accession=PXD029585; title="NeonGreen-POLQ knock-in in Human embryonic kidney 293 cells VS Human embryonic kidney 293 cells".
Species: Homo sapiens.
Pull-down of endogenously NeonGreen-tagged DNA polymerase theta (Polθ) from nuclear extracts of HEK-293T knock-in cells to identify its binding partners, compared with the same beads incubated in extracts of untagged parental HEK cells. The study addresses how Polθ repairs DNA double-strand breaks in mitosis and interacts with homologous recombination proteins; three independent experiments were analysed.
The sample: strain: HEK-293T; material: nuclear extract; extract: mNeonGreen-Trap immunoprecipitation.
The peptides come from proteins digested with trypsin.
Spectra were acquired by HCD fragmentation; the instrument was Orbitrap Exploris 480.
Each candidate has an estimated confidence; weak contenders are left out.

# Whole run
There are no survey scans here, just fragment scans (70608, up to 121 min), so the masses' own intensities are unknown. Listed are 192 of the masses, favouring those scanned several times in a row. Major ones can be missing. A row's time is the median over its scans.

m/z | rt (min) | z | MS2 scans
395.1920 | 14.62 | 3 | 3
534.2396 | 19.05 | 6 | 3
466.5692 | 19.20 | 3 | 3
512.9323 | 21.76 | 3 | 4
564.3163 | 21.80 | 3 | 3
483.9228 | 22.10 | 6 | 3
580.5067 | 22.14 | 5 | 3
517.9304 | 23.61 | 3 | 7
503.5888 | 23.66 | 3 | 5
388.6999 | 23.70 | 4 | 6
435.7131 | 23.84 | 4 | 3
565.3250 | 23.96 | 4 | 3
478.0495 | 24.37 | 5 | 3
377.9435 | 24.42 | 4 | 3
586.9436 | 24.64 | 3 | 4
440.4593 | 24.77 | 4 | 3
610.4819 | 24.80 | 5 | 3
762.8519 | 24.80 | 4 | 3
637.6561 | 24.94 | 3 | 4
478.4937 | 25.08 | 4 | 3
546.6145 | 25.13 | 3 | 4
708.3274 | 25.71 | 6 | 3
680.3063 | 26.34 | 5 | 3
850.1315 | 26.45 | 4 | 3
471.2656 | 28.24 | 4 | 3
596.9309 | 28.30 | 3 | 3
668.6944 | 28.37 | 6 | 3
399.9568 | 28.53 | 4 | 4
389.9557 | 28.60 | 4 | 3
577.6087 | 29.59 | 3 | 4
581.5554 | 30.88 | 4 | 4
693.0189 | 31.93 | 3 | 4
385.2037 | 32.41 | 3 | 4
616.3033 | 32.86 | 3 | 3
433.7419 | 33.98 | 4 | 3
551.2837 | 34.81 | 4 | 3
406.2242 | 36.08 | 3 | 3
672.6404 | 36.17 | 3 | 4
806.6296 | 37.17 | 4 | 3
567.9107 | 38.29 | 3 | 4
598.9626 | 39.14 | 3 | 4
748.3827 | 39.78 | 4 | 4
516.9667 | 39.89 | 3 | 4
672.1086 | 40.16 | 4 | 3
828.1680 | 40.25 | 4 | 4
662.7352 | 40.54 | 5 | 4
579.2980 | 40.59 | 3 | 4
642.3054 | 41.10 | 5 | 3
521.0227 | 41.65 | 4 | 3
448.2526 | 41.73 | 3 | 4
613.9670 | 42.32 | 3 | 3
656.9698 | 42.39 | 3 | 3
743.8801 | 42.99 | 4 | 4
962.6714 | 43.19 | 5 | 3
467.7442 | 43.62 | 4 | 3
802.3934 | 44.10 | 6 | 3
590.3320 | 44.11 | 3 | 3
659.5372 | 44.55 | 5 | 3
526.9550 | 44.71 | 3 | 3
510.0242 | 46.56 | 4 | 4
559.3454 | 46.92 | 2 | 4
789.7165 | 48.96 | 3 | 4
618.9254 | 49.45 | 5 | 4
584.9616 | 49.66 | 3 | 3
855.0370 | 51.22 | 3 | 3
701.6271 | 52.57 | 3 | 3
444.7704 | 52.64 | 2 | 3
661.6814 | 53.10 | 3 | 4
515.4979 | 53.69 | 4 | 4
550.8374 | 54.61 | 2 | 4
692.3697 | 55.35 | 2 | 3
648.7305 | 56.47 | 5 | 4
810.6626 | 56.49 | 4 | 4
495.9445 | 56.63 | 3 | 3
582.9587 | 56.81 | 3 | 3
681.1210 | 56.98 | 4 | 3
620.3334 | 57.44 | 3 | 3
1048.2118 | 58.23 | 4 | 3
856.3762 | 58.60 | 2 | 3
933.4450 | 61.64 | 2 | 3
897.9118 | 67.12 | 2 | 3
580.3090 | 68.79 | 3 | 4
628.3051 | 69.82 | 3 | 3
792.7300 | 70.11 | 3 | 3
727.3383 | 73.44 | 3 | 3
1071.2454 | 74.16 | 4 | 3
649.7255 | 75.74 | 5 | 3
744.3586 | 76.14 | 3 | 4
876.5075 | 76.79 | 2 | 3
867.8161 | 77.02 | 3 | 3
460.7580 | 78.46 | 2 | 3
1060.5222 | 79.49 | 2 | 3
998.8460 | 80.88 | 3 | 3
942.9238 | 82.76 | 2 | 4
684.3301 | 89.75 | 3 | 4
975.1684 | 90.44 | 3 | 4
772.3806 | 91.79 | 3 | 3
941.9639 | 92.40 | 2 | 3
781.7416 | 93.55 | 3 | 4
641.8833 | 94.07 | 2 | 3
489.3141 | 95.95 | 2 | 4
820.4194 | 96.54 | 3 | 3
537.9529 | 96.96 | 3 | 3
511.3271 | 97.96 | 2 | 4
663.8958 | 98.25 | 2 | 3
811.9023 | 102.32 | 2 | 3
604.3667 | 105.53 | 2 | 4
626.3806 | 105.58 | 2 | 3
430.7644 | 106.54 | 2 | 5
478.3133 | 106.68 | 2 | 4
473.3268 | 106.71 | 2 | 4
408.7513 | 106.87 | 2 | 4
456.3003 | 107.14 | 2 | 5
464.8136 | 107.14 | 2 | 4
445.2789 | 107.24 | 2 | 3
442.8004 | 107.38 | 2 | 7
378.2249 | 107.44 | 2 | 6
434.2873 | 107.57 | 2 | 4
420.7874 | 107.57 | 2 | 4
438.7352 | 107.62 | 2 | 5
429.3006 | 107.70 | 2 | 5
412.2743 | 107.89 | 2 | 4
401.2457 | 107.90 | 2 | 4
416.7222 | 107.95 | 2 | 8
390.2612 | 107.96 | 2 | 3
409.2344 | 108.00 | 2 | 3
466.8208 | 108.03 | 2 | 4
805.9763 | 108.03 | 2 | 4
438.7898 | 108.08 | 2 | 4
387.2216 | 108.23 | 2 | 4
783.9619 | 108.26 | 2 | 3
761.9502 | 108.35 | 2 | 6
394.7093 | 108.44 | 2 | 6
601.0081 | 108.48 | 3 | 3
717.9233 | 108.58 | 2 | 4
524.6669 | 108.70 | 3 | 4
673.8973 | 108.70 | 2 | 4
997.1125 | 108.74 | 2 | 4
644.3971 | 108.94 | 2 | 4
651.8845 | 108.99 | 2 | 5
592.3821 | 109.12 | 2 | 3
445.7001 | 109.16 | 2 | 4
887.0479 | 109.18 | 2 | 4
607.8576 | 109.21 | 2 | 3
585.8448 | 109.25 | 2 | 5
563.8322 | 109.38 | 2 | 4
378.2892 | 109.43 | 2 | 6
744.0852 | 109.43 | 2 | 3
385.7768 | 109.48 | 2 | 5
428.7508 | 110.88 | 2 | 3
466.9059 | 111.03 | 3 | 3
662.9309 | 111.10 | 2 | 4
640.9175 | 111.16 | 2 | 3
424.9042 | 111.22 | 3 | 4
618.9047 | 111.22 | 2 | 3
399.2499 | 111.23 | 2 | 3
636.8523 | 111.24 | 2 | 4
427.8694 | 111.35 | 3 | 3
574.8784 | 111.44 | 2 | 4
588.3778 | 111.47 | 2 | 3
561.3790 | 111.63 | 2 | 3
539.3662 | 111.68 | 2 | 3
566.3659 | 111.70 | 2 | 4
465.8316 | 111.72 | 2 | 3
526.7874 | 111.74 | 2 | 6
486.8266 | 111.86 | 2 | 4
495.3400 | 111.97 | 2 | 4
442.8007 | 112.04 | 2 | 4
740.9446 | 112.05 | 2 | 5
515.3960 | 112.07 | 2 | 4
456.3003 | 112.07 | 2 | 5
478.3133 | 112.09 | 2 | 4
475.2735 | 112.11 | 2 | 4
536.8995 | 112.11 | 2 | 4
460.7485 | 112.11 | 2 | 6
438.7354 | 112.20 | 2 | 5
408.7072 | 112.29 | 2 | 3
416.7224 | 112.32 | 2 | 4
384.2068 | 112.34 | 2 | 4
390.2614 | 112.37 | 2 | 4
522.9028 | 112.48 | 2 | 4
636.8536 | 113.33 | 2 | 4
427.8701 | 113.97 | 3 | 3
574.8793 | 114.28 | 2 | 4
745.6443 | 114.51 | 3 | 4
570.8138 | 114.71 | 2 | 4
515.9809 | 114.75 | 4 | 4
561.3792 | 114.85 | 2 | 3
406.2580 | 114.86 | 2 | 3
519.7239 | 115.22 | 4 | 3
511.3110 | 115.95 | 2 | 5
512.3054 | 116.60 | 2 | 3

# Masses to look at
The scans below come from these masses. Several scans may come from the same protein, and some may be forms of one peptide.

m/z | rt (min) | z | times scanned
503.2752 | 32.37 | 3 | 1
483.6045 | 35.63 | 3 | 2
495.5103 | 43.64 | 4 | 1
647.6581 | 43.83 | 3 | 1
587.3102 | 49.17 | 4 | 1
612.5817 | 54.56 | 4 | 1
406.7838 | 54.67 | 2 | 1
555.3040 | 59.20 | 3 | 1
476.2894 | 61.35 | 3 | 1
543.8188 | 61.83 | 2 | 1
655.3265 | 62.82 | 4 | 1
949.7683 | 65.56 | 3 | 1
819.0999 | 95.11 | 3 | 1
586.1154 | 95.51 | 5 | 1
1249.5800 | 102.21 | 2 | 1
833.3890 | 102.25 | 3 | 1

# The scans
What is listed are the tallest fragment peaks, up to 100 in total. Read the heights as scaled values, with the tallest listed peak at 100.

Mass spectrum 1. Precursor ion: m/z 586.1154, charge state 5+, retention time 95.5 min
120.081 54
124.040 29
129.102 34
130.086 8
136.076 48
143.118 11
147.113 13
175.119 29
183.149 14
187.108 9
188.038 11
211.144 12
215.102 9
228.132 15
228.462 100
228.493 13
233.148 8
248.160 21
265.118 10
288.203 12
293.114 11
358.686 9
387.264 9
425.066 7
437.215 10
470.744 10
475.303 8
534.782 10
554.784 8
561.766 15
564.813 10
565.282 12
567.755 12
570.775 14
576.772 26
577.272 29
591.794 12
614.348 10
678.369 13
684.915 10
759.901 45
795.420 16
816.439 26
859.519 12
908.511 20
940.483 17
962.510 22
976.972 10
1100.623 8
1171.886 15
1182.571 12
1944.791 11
Call: VDAYHLQLQNLLYEVMHLQKEITK, probability 0.90
From: THO complex subunit 5 (THOC5, Q13769)
Ions assigned:
136.076,imm. Y
759.901,y12^2
129.102,y1-18
816.439,y13^2
248.160,y2
940.483,b8
678.369,y11^2
147.113,y1
1182.571,b10
859.519,y7
591.794,b10^2
534.782,b9^2
470.744,b8^2
187.108,a2
215.102,b2
130.086,y1-17

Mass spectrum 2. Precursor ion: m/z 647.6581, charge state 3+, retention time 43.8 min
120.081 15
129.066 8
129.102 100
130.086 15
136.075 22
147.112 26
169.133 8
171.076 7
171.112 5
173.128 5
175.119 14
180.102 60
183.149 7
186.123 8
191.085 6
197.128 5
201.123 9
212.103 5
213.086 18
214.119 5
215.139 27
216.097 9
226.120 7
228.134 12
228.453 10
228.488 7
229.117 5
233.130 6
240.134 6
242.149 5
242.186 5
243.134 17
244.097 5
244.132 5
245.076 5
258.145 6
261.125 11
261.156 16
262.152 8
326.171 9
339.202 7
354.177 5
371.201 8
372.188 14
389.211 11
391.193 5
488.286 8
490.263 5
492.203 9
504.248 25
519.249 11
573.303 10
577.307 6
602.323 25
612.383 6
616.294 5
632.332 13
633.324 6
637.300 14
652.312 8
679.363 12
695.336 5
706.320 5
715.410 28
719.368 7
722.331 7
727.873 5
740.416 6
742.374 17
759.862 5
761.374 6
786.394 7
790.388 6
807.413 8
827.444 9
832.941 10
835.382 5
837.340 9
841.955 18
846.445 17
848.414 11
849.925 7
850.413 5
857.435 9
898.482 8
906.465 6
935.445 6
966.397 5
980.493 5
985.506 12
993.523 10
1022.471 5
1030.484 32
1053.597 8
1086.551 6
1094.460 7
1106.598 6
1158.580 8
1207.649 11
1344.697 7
Call: LETNPDIKPSNVEPMEK, probability 0.90
From: Guanine nucleotide-binding protein-like 3 (GNL3, Q9BVP2)
Ions assigned:
129.102,y1-18
1030.484,y9
215.139,a2
147.112,y1
504.248,y4
243.134,b2
742.374,y13^2
130.086,y1-17
326.171,b3-18
1158.580,y10
849.925,y15^2
719.368,b13^2
258.145,y2-18
790.388,y14-18^2
Looks chimeric with: KTDPSSLGATSASFNFGKK/3 at m/z 648.33, with b6 616.294, b8 786.394, y7 827.444, b9 857.435, y8 898.482, y9 985.506, y10 1086.551

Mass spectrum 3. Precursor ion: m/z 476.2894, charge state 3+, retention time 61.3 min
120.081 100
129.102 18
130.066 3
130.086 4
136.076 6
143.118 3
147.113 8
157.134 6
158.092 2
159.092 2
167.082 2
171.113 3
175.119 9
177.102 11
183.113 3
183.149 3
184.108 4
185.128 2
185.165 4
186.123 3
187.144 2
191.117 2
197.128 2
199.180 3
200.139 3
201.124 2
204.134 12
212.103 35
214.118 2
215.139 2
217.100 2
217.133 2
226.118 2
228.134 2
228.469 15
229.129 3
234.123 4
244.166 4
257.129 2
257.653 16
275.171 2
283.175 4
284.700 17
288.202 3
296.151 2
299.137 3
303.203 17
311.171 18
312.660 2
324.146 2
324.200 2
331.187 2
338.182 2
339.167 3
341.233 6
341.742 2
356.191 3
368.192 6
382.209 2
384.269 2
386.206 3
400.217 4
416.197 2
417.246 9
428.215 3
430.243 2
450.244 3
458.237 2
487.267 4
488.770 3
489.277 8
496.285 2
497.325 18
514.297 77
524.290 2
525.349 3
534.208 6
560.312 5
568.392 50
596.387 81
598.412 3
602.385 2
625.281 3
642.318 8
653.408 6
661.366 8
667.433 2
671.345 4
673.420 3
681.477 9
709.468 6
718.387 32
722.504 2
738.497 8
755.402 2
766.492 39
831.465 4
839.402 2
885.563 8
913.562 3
Call: AIRVGVIGFPNVGK, probability 0.99
From: Guanine nucleotide-binding protein-like 3 (GNL3, Q9BVP2)
Ions assigned:
120.081,imm. F
596.387,b6
514.297,y5
568.392,a6
766.492,b8
212.103,internal PN
718.387,y7
311.171,internal PNV
129.102,y1-18
303.203,y3
257.653,y5^2
204.134,y2
417.246,y4
681.477,a7
738.497,a8
885.563,a9
147.113,y1
661.366,y6
341.233,b3
709.468,b7
368.192,internal PNVG
157.134,a2
130.086,y1-17
184.108,internal PN-28
831.465,y8
400.217,y4-17
186.123,y2-18
171.113,internal IG
913.562,b9
143.118,internal IG-28
185.128,b2
331.187,y6^2
214.118,internal NV
458.237,internal FPNV
324.200,b3-17

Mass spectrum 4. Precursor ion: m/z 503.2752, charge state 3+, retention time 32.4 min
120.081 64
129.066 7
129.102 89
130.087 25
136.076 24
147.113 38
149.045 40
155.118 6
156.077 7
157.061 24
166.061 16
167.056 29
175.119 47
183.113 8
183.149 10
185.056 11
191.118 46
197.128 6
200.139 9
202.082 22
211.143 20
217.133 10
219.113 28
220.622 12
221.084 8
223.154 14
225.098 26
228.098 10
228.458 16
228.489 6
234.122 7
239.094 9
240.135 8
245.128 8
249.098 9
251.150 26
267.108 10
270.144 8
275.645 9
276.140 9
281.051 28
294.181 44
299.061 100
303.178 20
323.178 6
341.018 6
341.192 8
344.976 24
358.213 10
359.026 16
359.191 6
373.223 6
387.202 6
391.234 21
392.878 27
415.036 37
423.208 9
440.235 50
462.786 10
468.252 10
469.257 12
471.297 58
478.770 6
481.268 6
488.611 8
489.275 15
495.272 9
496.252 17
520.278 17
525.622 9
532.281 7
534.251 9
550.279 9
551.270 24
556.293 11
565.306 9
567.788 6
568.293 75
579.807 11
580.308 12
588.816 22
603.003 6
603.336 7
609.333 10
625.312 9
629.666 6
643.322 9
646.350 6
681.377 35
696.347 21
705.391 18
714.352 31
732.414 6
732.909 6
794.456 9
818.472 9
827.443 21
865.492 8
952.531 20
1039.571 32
Call: AFIHSSALIQHQR, probability 0.99
From: Zinc finger protein 286A (ZNF286A, Q9HBT8) (or a close relative)
Ions assigned:
568.293,y4
120.081,imm. F
440.235,y3
175.119,y1
191.118,a2
681.377,y5
1039.571,y9
714.352,b7
219.113,b2
392.878,y10^3
551.270,y4-17
588.816,y10^2
827.443,b8
696.347,b7-18
303.178,y2
952.531,y8
520.278,y9^2
220.622,y3^2
469.257,b4
580.308,y10-17^2
556.293,b5
579.807,y10-18^2
468.252,y8-17^2
423.208,y3-17
794.456,y6
276.140,y4-17^2
643.322,b6
625.312,b6-18
865.492,y7
341.192,y5^2
603.336,b11^2
359.191,internal SSAL

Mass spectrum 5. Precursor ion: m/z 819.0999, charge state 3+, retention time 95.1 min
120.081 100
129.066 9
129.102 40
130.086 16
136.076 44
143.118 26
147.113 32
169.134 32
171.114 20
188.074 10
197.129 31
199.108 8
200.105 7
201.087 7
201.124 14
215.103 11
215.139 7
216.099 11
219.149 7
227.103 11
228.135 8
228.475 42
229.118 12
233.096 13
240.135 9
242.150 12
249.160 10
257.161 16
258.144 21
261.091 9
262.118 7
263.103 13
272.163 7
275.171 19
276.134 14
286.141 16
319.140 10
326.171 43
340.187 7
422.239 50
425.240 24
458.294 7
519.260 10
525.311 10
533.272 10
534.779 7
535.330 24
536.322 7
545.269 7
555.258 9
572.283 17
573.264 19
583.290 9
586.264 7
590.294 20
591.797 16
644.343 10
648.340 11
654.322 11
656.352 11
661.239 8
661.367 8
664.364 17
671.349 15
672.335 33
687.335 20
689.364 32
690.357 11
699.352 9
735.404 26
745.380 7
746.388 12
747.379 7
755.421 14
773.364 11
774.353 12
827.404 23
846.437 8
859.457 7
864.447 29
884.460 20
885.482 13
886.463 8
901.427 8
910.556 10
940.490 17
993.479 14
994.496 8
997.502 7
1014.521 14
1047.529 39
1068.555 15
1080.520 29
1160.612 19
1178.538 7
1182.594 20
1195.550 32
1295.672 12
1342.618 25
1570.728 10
Against scan 1, the neutral mass is about 471.26 Da lighter. The peaks in common include scan 1's b2, b8, b9^2, b10, b10^2 and y1.
Call: VDAYHLQLQNLLYEVMHLQK, probability 0.99
From: THO complex subunit 5 (THOC5, Q13769)
Ions assigned:
136.076,imm. Y
129.102,y1-18
1047.529,y8
147.113,y1
827.404,b7
258.144,a3
1182.594,b10
884.460,y7
275.171,y2
1160.612,y9
940.490,b8
257.161,y2-18
130.086,y1-17
591.797,b10^2
286.141,b3
1068.555,b9
671.349,a6
755.421,y6
1295.672,b11
656.352,y5
215.103,b2
648.340,b11^2
525.311,y4
699.352,b6
583.290,b10-17^2
586.264,b5
534.779,b9^2
Looks chimeric with: AVTNFGVPVEVFDSEEAEIFQK/3 at m/z 819.07, with b2 171.114, b3 272.163, y3 422.239, b5 533.272, b6 590.294, y5 664.364, b7 689.364, y6 735.404, y7 864.447, b9 885.482, b10 1014.521, y9 1080.520, y10 1195.550, y11 1342.618, y13 1570.728

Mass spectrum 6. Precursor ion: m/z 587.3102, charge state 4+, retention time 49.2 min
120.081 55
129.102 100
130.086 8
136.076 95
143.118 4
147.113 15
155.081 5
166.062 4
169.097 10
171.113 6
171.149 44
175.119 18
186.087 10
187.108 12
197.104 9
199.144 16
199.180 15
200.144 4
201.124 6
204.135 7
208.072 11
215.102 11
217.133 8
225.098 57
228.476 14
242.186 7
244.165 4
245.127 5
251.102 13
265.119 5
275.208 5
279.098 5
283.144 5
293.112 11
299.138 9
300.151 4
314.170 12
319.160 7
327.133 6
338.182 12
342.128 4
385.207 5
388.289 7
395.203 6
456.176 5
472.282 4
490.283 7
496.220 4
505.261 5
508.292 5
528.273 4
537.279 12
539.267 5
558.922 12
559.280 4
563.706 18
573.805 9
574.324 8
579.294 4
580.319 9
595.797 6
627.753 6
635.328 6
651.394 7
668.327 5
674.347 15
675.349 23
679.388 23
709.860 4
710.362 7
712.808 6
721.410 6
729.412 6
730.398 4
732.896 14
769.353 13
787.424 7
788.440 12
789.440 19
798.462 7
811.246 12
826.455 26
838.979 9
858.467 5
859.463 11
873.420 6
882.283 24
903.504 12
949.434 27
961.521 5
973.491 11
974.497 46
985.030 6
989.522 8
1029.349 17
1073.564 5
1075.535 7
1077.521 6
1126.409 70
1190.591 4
Call: VDYYEVLGVQRHASPEDIKK, probability 0.99
From: DnaJ homolog subfamily B member 6 (DNAJB6, O75190)
Ions assigned:
129.102,y1-18
136.076,imm. Y
789.440,y14^2
147.113,y1
732.896,y13^2
769.353,b6
187.108,a2
903.504,y16^2
215.102,b2
838.979,y15^2
130.086,y1-17
388.289,y3
985.030,y17^2
729.412,y6
275.208,y2

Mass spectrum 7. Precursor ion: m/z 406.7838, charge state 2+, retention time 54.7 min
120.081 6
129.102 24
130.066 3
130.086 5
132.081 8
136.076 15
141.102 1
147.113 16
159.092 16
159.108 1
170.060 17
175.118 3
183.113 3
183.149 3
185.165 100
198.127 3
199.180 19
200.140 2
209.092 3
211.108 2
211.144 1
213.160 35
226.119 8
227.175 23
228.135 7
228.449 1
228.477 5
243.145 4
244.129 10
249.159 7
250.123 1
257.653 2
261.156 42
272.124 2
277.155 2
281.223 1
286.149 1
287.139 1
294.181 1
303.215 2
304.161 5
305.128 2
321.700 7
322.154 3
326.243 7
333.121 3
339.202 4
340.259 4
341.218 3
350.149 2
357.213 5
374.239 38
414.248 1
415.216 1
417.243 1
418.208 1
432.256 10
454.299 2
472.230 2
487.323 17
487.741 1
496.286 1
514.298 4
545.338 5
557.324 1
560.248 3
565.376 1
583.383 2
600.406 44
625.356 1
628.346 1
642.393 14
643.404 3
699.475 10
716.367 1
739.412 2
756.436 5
Call: LVLILNK, probability 0.95
From: Guanine nucleotide-binding protein-like 3 (GNL3, Q9BVP2) (or a close relative)
Ions assigned:
185.165,a2
600.406,y5
261.156,y2
374.239,y3
213.160,b2
129.102,y1-18
227.175,internal LI
199.180,internal LI-28
487.323,y4
147.113,y1
699.475,y6
244.129,y2-17
326.243,b3
228.135,internal LN
130.086,y1-17
357.213,y3-17
340.259,internal LIL
243.145,y2-18
341.218,internal ILN
583.383,y5-17
200.140,internal LN-28
454.299,internal LILN
Looks chimeric with: WYLNPLERK/3 at m/z 406.89, with y2 303.215, b2 350.149, y3 432.256, y4 545.338, y5 642.393, y6 756.436

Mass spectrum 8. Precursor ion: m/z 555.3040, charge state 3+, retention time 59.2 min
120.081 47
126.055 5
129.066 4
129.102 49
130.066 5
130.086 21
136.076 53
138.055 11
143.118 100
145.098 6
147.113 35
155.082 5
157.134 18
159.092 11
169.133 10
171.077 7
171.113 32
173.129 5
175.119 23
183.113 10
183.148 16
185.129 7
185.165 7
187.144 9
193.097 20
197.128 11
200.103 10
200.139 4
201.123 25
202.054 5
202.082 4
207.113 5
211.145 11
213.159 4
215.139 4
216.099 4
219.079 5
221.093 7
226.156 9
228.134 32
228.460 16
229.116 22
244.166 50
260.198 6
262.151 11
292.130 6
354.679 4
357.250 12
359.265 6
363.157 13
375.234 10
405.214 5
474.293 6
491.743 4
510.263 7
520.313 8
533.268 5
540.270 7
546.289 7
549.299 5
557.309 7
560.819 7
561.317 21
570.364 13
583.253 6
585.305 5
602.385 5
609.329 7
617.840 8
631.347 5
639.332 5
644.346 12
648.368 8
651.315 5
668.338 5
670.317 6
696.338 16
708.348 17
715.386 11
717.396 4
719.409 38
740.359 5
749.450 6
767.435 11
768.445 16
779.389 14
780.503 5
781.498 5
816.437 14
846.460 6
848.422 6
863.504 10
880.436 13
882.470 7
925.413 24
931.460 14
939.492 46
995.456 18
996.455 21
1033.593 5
Call: QSTLNSGLNFKDVLK, probability 0.99
From: AT-rich interactive domain-containing protein 5B (ARID5B, Q14865)
Ions assigned:
129.102,y1-18
120.081,imm. F
147.113,y1
130.086,y1-17
863.504,y7
375.234,y6^2
617.840,y11^2
560.819,y10^2
609.329,y11-17^2
749.450,y6
260.198,y2
670.317,b7-18
474.293,y4
846.460,y7-17
359.265,y3
602.385,y5
549.299,parent-18^3
1033.593,y9
216.099,b2
Looks chimeric with: LDTAM[Oxidation]WLSR/2 at m/z 554.78, with y1 175.119, b2 229.116, y2 262.151, y4 561.317, y5 708.348, y6 779.389, y7 880.436, y8 995.456

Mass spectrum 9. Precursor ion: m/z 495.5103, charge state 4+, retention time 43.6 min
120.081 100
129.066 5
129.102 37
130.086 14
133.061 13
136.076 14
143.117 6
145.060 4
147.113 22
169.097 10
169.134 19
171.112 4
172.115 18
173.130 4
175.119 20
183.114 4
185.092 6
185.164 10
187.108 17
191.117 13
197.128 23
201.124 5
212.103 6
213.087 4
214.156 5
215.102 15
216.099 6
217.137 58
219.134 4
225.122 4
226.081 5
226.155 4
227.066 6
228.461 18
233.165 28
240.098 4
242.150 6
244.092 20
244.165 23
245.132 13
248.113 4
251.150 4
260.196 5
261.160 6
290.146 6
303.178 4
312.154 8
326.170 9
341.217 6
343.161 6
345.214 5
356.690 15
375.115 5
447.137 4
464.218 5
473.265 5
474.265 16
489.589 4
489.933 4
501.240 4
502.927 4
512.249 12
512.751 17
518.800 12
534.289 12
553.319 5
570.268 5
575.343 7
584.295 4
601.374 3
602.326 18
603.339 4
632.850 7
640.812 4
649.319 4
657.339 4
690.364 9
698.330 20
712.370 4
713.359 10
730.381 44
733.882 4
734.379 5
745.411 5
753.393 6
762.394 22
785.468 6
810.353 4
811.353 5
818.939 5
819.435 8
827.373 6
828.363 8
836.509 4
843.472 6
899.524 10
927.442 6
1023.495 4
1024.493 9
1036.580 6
Call: VDQLGSDDIHNALKQTPK, probability 0.99
From: AT-rich interactive domain-containing protein 5B (ARID5B, Q14865)
Ions assigned:
129.102,y1-18
244.165,y2
147.113,y1
762.394,y14^2
187.108,a2
215.102,b2
130.086,y1-17
518.800,y9^2
899.524,y8
690.364,y12^2
819.435,y15^2 M+1
575.343,y10^2
632.850,y11^2
343.161,b3
1036.580,y9
753.393,y14-18^2
345.214,y3
473.265,y4
818.939,y15^2
375.115,internal GSDD
201.124,y5^3
734.379,y13^2 M+1
489.589,y13^3
226.155,y2-18
733.882,y13^2
502.927,b14^3
601.374,y5
Looks chimeric with: MIVDPVEPHGEMK/3 at m/z 494.58, with b2 245.132, y4 464.218, y6 698.330, y7 827.373, y9 1023.495

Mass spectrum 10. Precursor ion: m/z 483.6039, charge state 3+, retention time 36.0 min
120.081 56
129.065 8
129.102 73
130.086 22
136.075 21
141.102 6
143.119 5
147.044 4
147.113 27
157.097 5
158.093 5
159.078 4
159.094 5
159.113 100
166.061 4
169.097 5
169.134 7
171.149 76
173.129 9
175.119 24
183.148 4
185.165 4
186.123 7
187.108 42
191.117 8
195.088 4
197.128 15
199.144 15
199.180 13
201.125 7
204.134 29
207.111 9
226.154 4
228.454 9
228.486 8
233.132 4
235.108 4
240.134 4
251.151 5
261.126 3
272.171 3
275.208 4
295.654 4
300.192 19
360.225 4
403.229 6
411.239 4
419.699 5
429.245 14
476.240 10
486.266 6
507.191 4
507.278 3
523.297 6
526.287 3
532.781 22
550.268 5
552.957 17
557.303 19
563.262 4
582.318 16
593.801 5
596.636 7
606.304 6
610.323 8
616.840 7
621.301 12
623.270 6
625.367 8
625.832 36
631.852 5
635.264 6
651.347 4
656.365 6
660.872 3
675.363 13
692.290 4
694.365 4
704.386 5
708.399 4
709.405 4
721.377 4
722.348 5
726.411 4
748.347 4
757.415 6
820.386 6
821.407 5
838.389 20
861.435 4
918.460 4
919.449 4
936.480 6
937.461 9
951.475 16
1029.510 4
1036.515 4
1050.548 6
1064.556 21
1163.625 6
Call: no confident match

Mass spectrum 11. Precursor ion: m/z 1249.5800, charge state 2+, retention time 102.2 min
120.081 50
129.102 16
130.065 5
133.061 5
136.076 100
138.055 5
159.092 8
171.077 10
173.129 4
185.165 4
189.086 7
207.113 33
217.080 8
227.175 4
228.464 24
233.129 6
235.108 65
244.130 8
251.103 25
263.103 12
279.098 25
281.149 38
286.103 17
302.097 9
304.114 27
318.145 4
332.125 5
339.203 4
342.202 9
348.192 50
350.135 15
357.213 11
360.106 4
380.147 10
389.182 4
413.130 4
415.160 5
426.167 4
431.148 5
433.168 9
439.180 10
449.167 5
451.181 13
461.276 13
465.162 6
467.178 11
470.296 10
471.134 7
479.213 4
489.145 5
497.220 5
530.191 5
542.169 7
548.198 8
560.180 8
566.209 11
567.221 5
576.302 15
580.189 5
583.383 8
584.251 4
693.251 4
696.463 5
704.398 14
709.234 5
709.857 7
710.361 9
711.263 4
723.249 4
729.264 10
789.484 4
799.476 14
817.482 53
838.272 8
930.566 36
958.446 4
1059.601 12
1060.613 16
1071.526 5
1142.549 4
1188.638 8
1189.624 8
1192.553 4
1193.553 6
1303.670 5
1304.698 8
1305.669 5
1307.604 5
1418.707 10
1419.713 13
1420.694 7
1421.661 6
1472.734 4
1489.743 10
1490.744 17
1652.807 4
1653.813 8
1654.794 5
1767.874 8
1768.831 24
Call: SFILDKIIEEDDAYDFSTDYV, probability 0.99
From: Guanine nucleotide-binding protein-like 3 (GNL3, Q9BVP2)
Ions assigned:
136.076,imm. Y
235.108,b2
817.482,b7
120.081,imm. F
348.192,b3
281.149,y2
930.566,b8
207.113,a2
304.114,internal STD
279.098,internal YD
251.103,internal YD-28
286.103,internal STD-18
1490.744,b13 M+1
576.302,b5
350.135,internal DAY
799.476,b7-18
704.398,b6
461.276,b4
1419.713,b12 M+1
451.181,internal DFST
263.103,internal DF
1059.601,b9
357.213,internal LDK
467.178,internal STDY
171.077,internal ST-18
1489.743,b13
1418.707,b12
380.147,internal TDY
470.296,internal ILDK
710.361,b12^2 M+1
342.202,internal ILD
302.097,internal DDA
1653.813,b14 M+1
217.080,internal TD
244.130,internal DK
709.857,b12^2
189.086,internal ST
465.162,internal DDAY
1303.670,b11
489.145,internal EEDD
497.220,y4
479.213,y4-18
426.167,internal YDF
584.251,y5
1652.807,b14
227.175,internal IL
360.106,internal EDD
789.484,a7

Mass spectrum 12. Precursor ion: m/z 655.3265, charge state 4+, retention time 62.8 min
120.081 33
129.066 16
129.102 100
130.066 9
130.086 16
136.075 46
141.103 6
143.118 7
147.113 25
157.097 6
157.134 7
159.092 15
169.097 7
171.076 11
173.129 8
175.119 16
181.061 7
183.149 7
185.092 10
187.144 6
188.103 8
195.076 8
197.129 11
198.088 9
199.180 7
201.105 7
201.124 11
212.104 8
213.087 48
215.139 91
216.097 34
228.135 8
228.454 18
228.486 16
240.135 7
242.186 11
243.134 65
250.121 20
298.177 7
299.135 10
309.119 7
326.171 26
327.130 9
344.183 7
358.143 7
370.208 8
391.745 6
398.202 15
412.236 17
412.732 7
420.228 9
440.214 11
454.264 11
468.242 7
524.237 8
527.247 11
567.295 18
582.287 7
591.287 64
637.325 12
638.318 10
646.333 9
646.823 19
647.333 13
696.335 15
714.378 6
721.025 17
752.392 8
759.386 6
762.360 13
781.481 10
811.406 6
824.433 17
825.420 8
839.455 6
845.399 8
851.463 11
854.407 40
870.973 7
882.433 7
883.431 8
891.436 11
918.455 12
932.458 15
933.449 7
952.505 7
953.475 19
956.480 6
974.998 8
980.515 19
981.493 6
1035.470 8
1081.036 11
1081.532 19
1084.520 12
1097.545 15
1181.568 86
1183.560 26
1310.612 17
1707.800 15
Against scan 2, this peptide measures about 677.32 Da heavier. Shared peaks include that scan's b2 and y1. Moved by the same mass, divided by the ion's charge: scan 2's y4 to 1181.568 (y10 here), y9 to 1707.800 (y15 here), y13^2 to 1081.036 (y19^2 here).
Call: LETNPDIKPSNVEPMEKEFGLCK, probability 0.99
From: Guanine nucleotide-binding protein-like 3 (GNL3, Q9BVP2)
Ions assigned:
129.102,y1-18
215.139,a2
1181.568,y10
243.134,b2
591.287,y10^2
213.087,internal PD
854.407,y15^2
216.097,internal TN
120.081,imm. F
326.171,b3-18
147.113,y1
250.121,y2
953.475,y8
1081.532,y19^2 M+1
567.295,y5
721.025,y19^3
824.433,y7
1310.612,y11
130.086,y1-17
696.335,y6
398.202,internal PSNV
1707.800,y15
762.360,y13^2
918.455,y16^2
1084.520,y9
527.247,internal PSNVE
1081.036,y19^2
454.264,internal PDIK
440.214,b4-18
242.186,internal IK
185.092,internal PS
299.135,internal PSN
198.088,internal TN-18
327.130,internal NPD
646.333,b12-17^2
420.228,y4
974.998,y17^2
188.103,internal TN-28
212.104,internal NP
845.399,y15-18^2
344.183,b3
582.287,y10-18^2
358.143,internal EPM
157.097,internal PS-28

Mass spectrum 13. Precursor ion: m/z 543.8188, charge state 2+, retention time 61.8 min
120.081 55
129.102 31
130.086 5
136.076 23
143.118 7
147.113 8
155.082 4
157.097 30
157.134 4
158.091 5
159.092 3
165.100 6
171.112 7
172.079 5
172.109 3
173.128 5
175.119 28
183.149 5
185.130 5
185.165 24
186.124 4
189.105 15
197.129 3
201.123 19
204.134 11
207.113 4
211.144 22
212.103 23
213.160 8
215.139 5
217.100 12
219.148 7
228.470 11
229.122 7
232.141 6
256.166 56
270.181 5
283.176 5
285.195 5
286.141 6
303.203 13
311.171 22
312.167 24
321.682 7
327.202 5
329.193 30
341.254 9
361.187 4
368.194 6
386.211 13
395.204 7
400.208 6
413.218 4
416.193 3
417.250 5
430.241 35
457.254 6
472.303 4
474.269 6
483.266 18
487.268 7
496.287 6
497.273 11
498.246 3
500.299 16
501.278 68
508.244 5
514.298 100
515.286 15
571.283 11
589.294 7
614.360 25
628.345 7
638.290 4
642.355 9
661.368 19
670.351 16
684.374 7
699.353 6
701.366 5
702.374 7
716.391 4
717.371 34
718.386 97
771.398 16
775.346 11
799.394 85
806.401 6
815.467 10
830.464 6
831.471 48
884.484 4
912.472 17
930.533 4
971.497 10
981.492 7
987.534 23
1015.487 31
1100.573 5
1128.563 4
Compared with scan 3, this peptide measures about 340.22 Da lighter. Shared peaks include scan 3's y1, y2, y3, y4, y5, y6, y7 and y8. Moved by the same mass: that scan's b6 to 256.166 (b3 here).
Call: VGVIGFPNVGK, probability 0.99
From: Guanine nucleotide-binding protein-like 3 (GNL3, Q9BVP2)
Ions assigned:
514.298,y5
718.386,y7
256.166,b3
120.081,imm. F
831.471,y8
129.102,a2
157.097,b2
311.171,internal PNV
661.368,y6
303.203,y3
497.273,y5-17
204.134,y2
147.113,y1
368.194,internal PNVG
701.366,y7-17
130.086,y1-17
417.250,y4
270.181,internal GVI
327.202,internal GVIG
186.124,y2-18
930.533,y9
416.193,internal GFPN
Looks chimeric with: DLERGVEICIATPGR/3 at m/z 543.62, with y1 175.119, y2 232.141, y3 329.193, y4 430.241, y5 501.278, b5 571.283, y6 614.360, b6 670.351, y7 717.371, b7 799.394, b9 1015.487

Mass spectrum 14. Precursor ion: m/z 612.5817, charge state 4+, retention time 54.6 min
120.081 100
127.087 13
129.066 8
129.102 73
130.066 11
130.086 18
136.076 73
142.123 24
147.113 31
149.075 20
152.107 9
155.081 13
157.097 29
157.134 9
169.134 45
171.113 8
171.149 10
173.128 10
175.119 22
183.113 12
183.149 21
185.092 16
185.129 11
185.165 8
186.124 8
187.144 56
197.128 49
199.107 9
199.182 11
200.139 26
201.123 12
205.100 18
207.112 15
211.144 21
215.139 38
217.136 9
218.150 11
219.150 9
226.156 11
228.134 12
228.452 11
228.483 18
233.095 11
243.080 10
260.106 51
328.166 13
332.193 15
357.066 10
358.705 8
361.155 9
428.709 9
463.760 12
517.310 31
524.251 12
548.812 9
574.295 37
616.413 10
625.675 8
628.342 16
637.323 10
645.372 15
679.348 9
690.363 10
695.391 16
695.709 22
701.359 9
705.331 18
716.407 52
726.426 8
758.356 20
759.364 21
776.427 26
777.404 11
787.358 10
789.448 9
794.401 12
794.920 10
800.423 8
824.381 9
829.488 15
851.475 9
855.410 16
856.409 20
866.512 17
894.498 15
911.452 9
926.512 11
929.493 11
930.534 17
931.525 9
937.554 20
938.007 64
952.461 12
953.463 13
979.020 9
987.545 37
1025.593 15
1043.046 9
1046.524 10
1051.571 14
Call: LTMQVSSLQREPFTIAQGKGQK, probability 0.99
From: Protein DEK (DEK, P35659)
Ions assigned:
120.081,imm. F
129.102,y1-18
938.007,y17^2
187.144,a2
716.407,y7
197.128,b2-18
215.139,b2
987.545,y18^2
147.113,y1
517.310,y5
130.086,y1-17
930.534,y9
628.342,y6-17
645.372,y6
829.488,y8
894.498,y16^2
332.193,y3
1051.571,y19^2
328.166,b3-18
929.493,y17-17^2
637.323,b11^2
1043.046,y19-17^2
361.155,internal TMQ
979.020,y18-17^2
625.675,y17^3
358.705,y7^2

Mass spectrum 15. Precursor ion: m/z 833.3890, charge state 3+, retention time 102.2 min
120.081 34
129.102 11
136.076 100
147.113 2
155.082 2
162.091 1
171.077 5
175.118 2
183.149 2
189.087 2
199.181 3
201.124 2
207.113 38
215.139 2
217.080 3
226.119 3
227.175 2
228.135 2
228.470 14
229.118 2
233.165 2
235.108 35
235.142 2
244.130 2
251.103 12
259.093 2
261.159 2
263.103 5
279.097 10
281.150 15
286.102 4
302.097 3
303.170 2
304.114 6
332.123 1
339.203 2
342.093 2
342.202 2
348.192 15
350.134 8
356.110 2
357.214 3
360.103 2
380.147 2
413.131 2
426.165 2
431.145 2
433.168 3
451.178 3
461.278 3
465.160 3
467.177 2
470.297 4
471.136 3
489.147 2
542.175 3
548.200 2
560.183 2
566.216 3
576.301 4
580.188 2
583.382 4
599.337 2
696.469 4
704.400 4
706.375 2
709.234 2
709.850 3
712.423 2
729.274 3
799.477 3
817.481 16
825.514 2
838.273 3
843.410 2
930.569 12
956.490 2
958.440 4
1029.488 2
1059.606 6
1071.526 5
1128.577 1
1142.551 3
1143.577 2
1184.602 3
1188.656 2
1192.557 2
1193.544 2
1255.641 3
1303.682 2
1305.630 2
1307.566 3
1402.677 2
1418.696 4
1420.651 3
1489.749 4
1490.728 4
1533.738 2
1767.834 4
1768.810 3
The same neutral mass as scan 11, at another charge and at about the same time. The peaks in common include scan 11's b7, b8, b9, b11, b12, b12^2, b13 and y2.
Call: SFILDKIIEEDDAYDFSTDYV, probability 0.99
From: Guanine nucleotide-binding protein-like 3 (GNL3, Q9BVP2)
Ions assigned:
136.076,imm. Y
207.113,a2
235.108,b2
120.081,imm. F
817.481,b7
281.150,y2
348.192,b3
930.569,b8
251.103,internal YD-28
279.097,internal YD
350.134,internal DAY
304.114,internal STD
1059.606,b9
263.103,internal DF
171.077,internal ST-18
1489.749,b13
286.102,internal STD-18
470.297,internal ILDK
576.301,b5
1418.696,b12
704.400,b6
1767.834,b15
199.181,internal IL-28
709.850,b12^2
302.097,internal DDA
217.080,internal TD
799.477,b7-18
357.214,internal LDK
461.278,b4
465.160,internal DDAY
489.147,internal EEDD
1188.656,b10
1303.682,b11
227.175,internal IL
244.130,internal DK
342.202,internal ILD
426.165,internal YDF
201.124,internal LD-28
467.177,internal STDY
380.147,internal TDY
233.165,internal FI-28
342.093,internal EDD-18
259.093,internal EE
189.087,internal ST
229.118,internal LD
360.103,internal EDD
261.159,internal FI

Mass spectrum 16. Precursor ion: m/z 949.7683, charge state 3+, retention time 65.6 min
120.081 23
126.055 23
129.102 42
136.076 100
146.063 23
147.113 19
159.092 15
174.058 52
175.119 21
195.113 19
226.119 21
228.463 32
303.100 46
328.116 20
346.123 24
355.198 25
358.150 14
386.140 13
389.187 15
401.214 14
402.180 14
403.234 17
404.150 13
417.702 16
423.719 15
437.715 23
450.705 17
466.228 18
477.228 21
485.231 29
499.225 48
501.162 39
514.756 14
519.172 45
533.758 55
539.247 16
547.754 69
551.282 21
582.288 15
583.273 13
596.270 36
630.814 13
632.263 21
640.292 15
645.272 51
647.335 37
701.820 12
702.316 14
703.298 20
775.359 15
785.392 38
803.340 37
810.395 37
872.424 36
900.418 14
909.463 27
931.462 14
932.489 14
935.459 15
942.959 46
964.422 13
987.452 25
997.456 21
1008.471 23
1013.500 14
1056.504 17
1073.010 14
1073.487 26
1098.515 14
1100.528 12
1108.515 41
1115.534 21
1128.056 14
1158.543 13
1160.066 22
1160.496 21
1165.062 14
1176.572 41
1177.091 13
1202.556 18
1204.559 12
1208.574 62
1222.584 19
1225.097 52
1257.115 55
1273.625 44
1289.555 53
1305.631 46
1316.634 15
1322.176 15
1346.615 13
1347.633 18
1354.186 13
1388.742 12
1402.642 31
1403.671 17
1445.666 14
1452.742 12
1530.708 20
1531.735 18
Call: [Acetyl]-METDLAEMPEKGALSSQDSPHFQEK, probability 0.99
From: Zinc finger protein 286A (ZNF286A, Q9HBT8)
Ions assigned:
1289.555,y11
174.058,b1
303.100,b2
942.959,y17^2
519.172,b4
129.102,y1-18
1108.515,y20^2
501.162,b4-18
785.392,y6
872.424,y7
1402.642,y12
485.231,y8-18^2
355.198,internal PEK
987.452,y8
346.123,internal ETD
146.063,a1
1008.471,y18^2
120.081,imm. F
551.282,y4
632.263,b5
1115.534,y9
1530.708,y14
703.298,b6
328.116,internal ETD-18
1222.584,y22^2
147.113,y1
1202.556,y10
1165.062,y21^2
702.316,y12^2 M+1
1073.010,y19^2
386.140,b3-18
404.150,b3
701.820,y12^2

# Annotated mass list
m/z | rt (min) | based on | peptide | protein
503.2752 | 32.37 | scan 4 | AFIHSSALIQHQR | ZNF286A (or a close relative)
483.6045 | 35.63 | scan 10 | not assigned | -
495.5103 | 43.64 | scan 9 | VDQLGSDDIHNALKQTPK | ARID5B
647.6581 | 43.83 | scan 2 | LETNPDIKPSNVEPMEK | GNL3
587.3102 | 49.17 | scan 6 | VDYYEVLGVQRHASPEDIKK | DNAJB6
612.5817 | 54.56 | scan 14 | LTMQVSSLQREPFTIAQGKGQK | DEK
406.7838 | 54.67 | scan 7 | LVLILNK | GNL3 (or a close relative)
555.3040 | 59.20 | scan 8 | QSTLNSGLNFKDVLK | ARID5B
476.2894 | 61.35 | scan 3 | AIRVGVIGFPNVGK | GNL3
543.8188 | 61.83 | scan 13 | VGVIGFPNVGK | GNL3
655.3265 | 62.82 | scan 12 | LETNPDIKPSNVEPMEKEFGLCK | GNL3
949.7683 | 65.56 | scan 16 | [Acetyl]-METDLAEMPEKGALSSQDSPHFQEK | ZNF286A
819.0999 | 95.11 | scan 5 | VDAYHLQLQNLLYEVMHLQK | THOC5
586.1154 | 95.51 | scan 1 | VDAYHLQLQNLLYEVMHLQKEITK | THOC5
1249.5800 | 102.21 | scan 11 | SFILDKIIEEDDAYDFSTDYV | GNL3
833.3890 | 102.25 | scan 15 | SFILDKIIEEDDAYDFSTDYV | GNL3

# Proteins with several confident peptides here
- Scans 1 and 5: 2 peptides of THO complex subunit 5 (THOC5, Q13769). These scans cover residues 123-146 of its 683 residues.
- Scans 2, 3, 7, 11, 12, 13 and 15: 6 peptides of Guanine nucleotide-binding protein-like 3 (GNL3, Q9BVP2). These scans cover residues 92-114, 173-179, 254-267 and 529-549 of its 549 residues. 1 of the peptides could also come from a close relative.
- Scans 4 and 16: 2 peptides of Zinc finger protein 286A (ZNF286A, Q9HBT8). These scans cover residues 1-25 and 474-486 of its 521 residues. 1 of the peptides could also come from a close relative.
- Scans 8 and 9: 2 peptides of AT-rich interactive domain-containing protein 5B (ARID5B, Q14865). These scans cover residues 148-162 and 630-647 of its 1188 residues.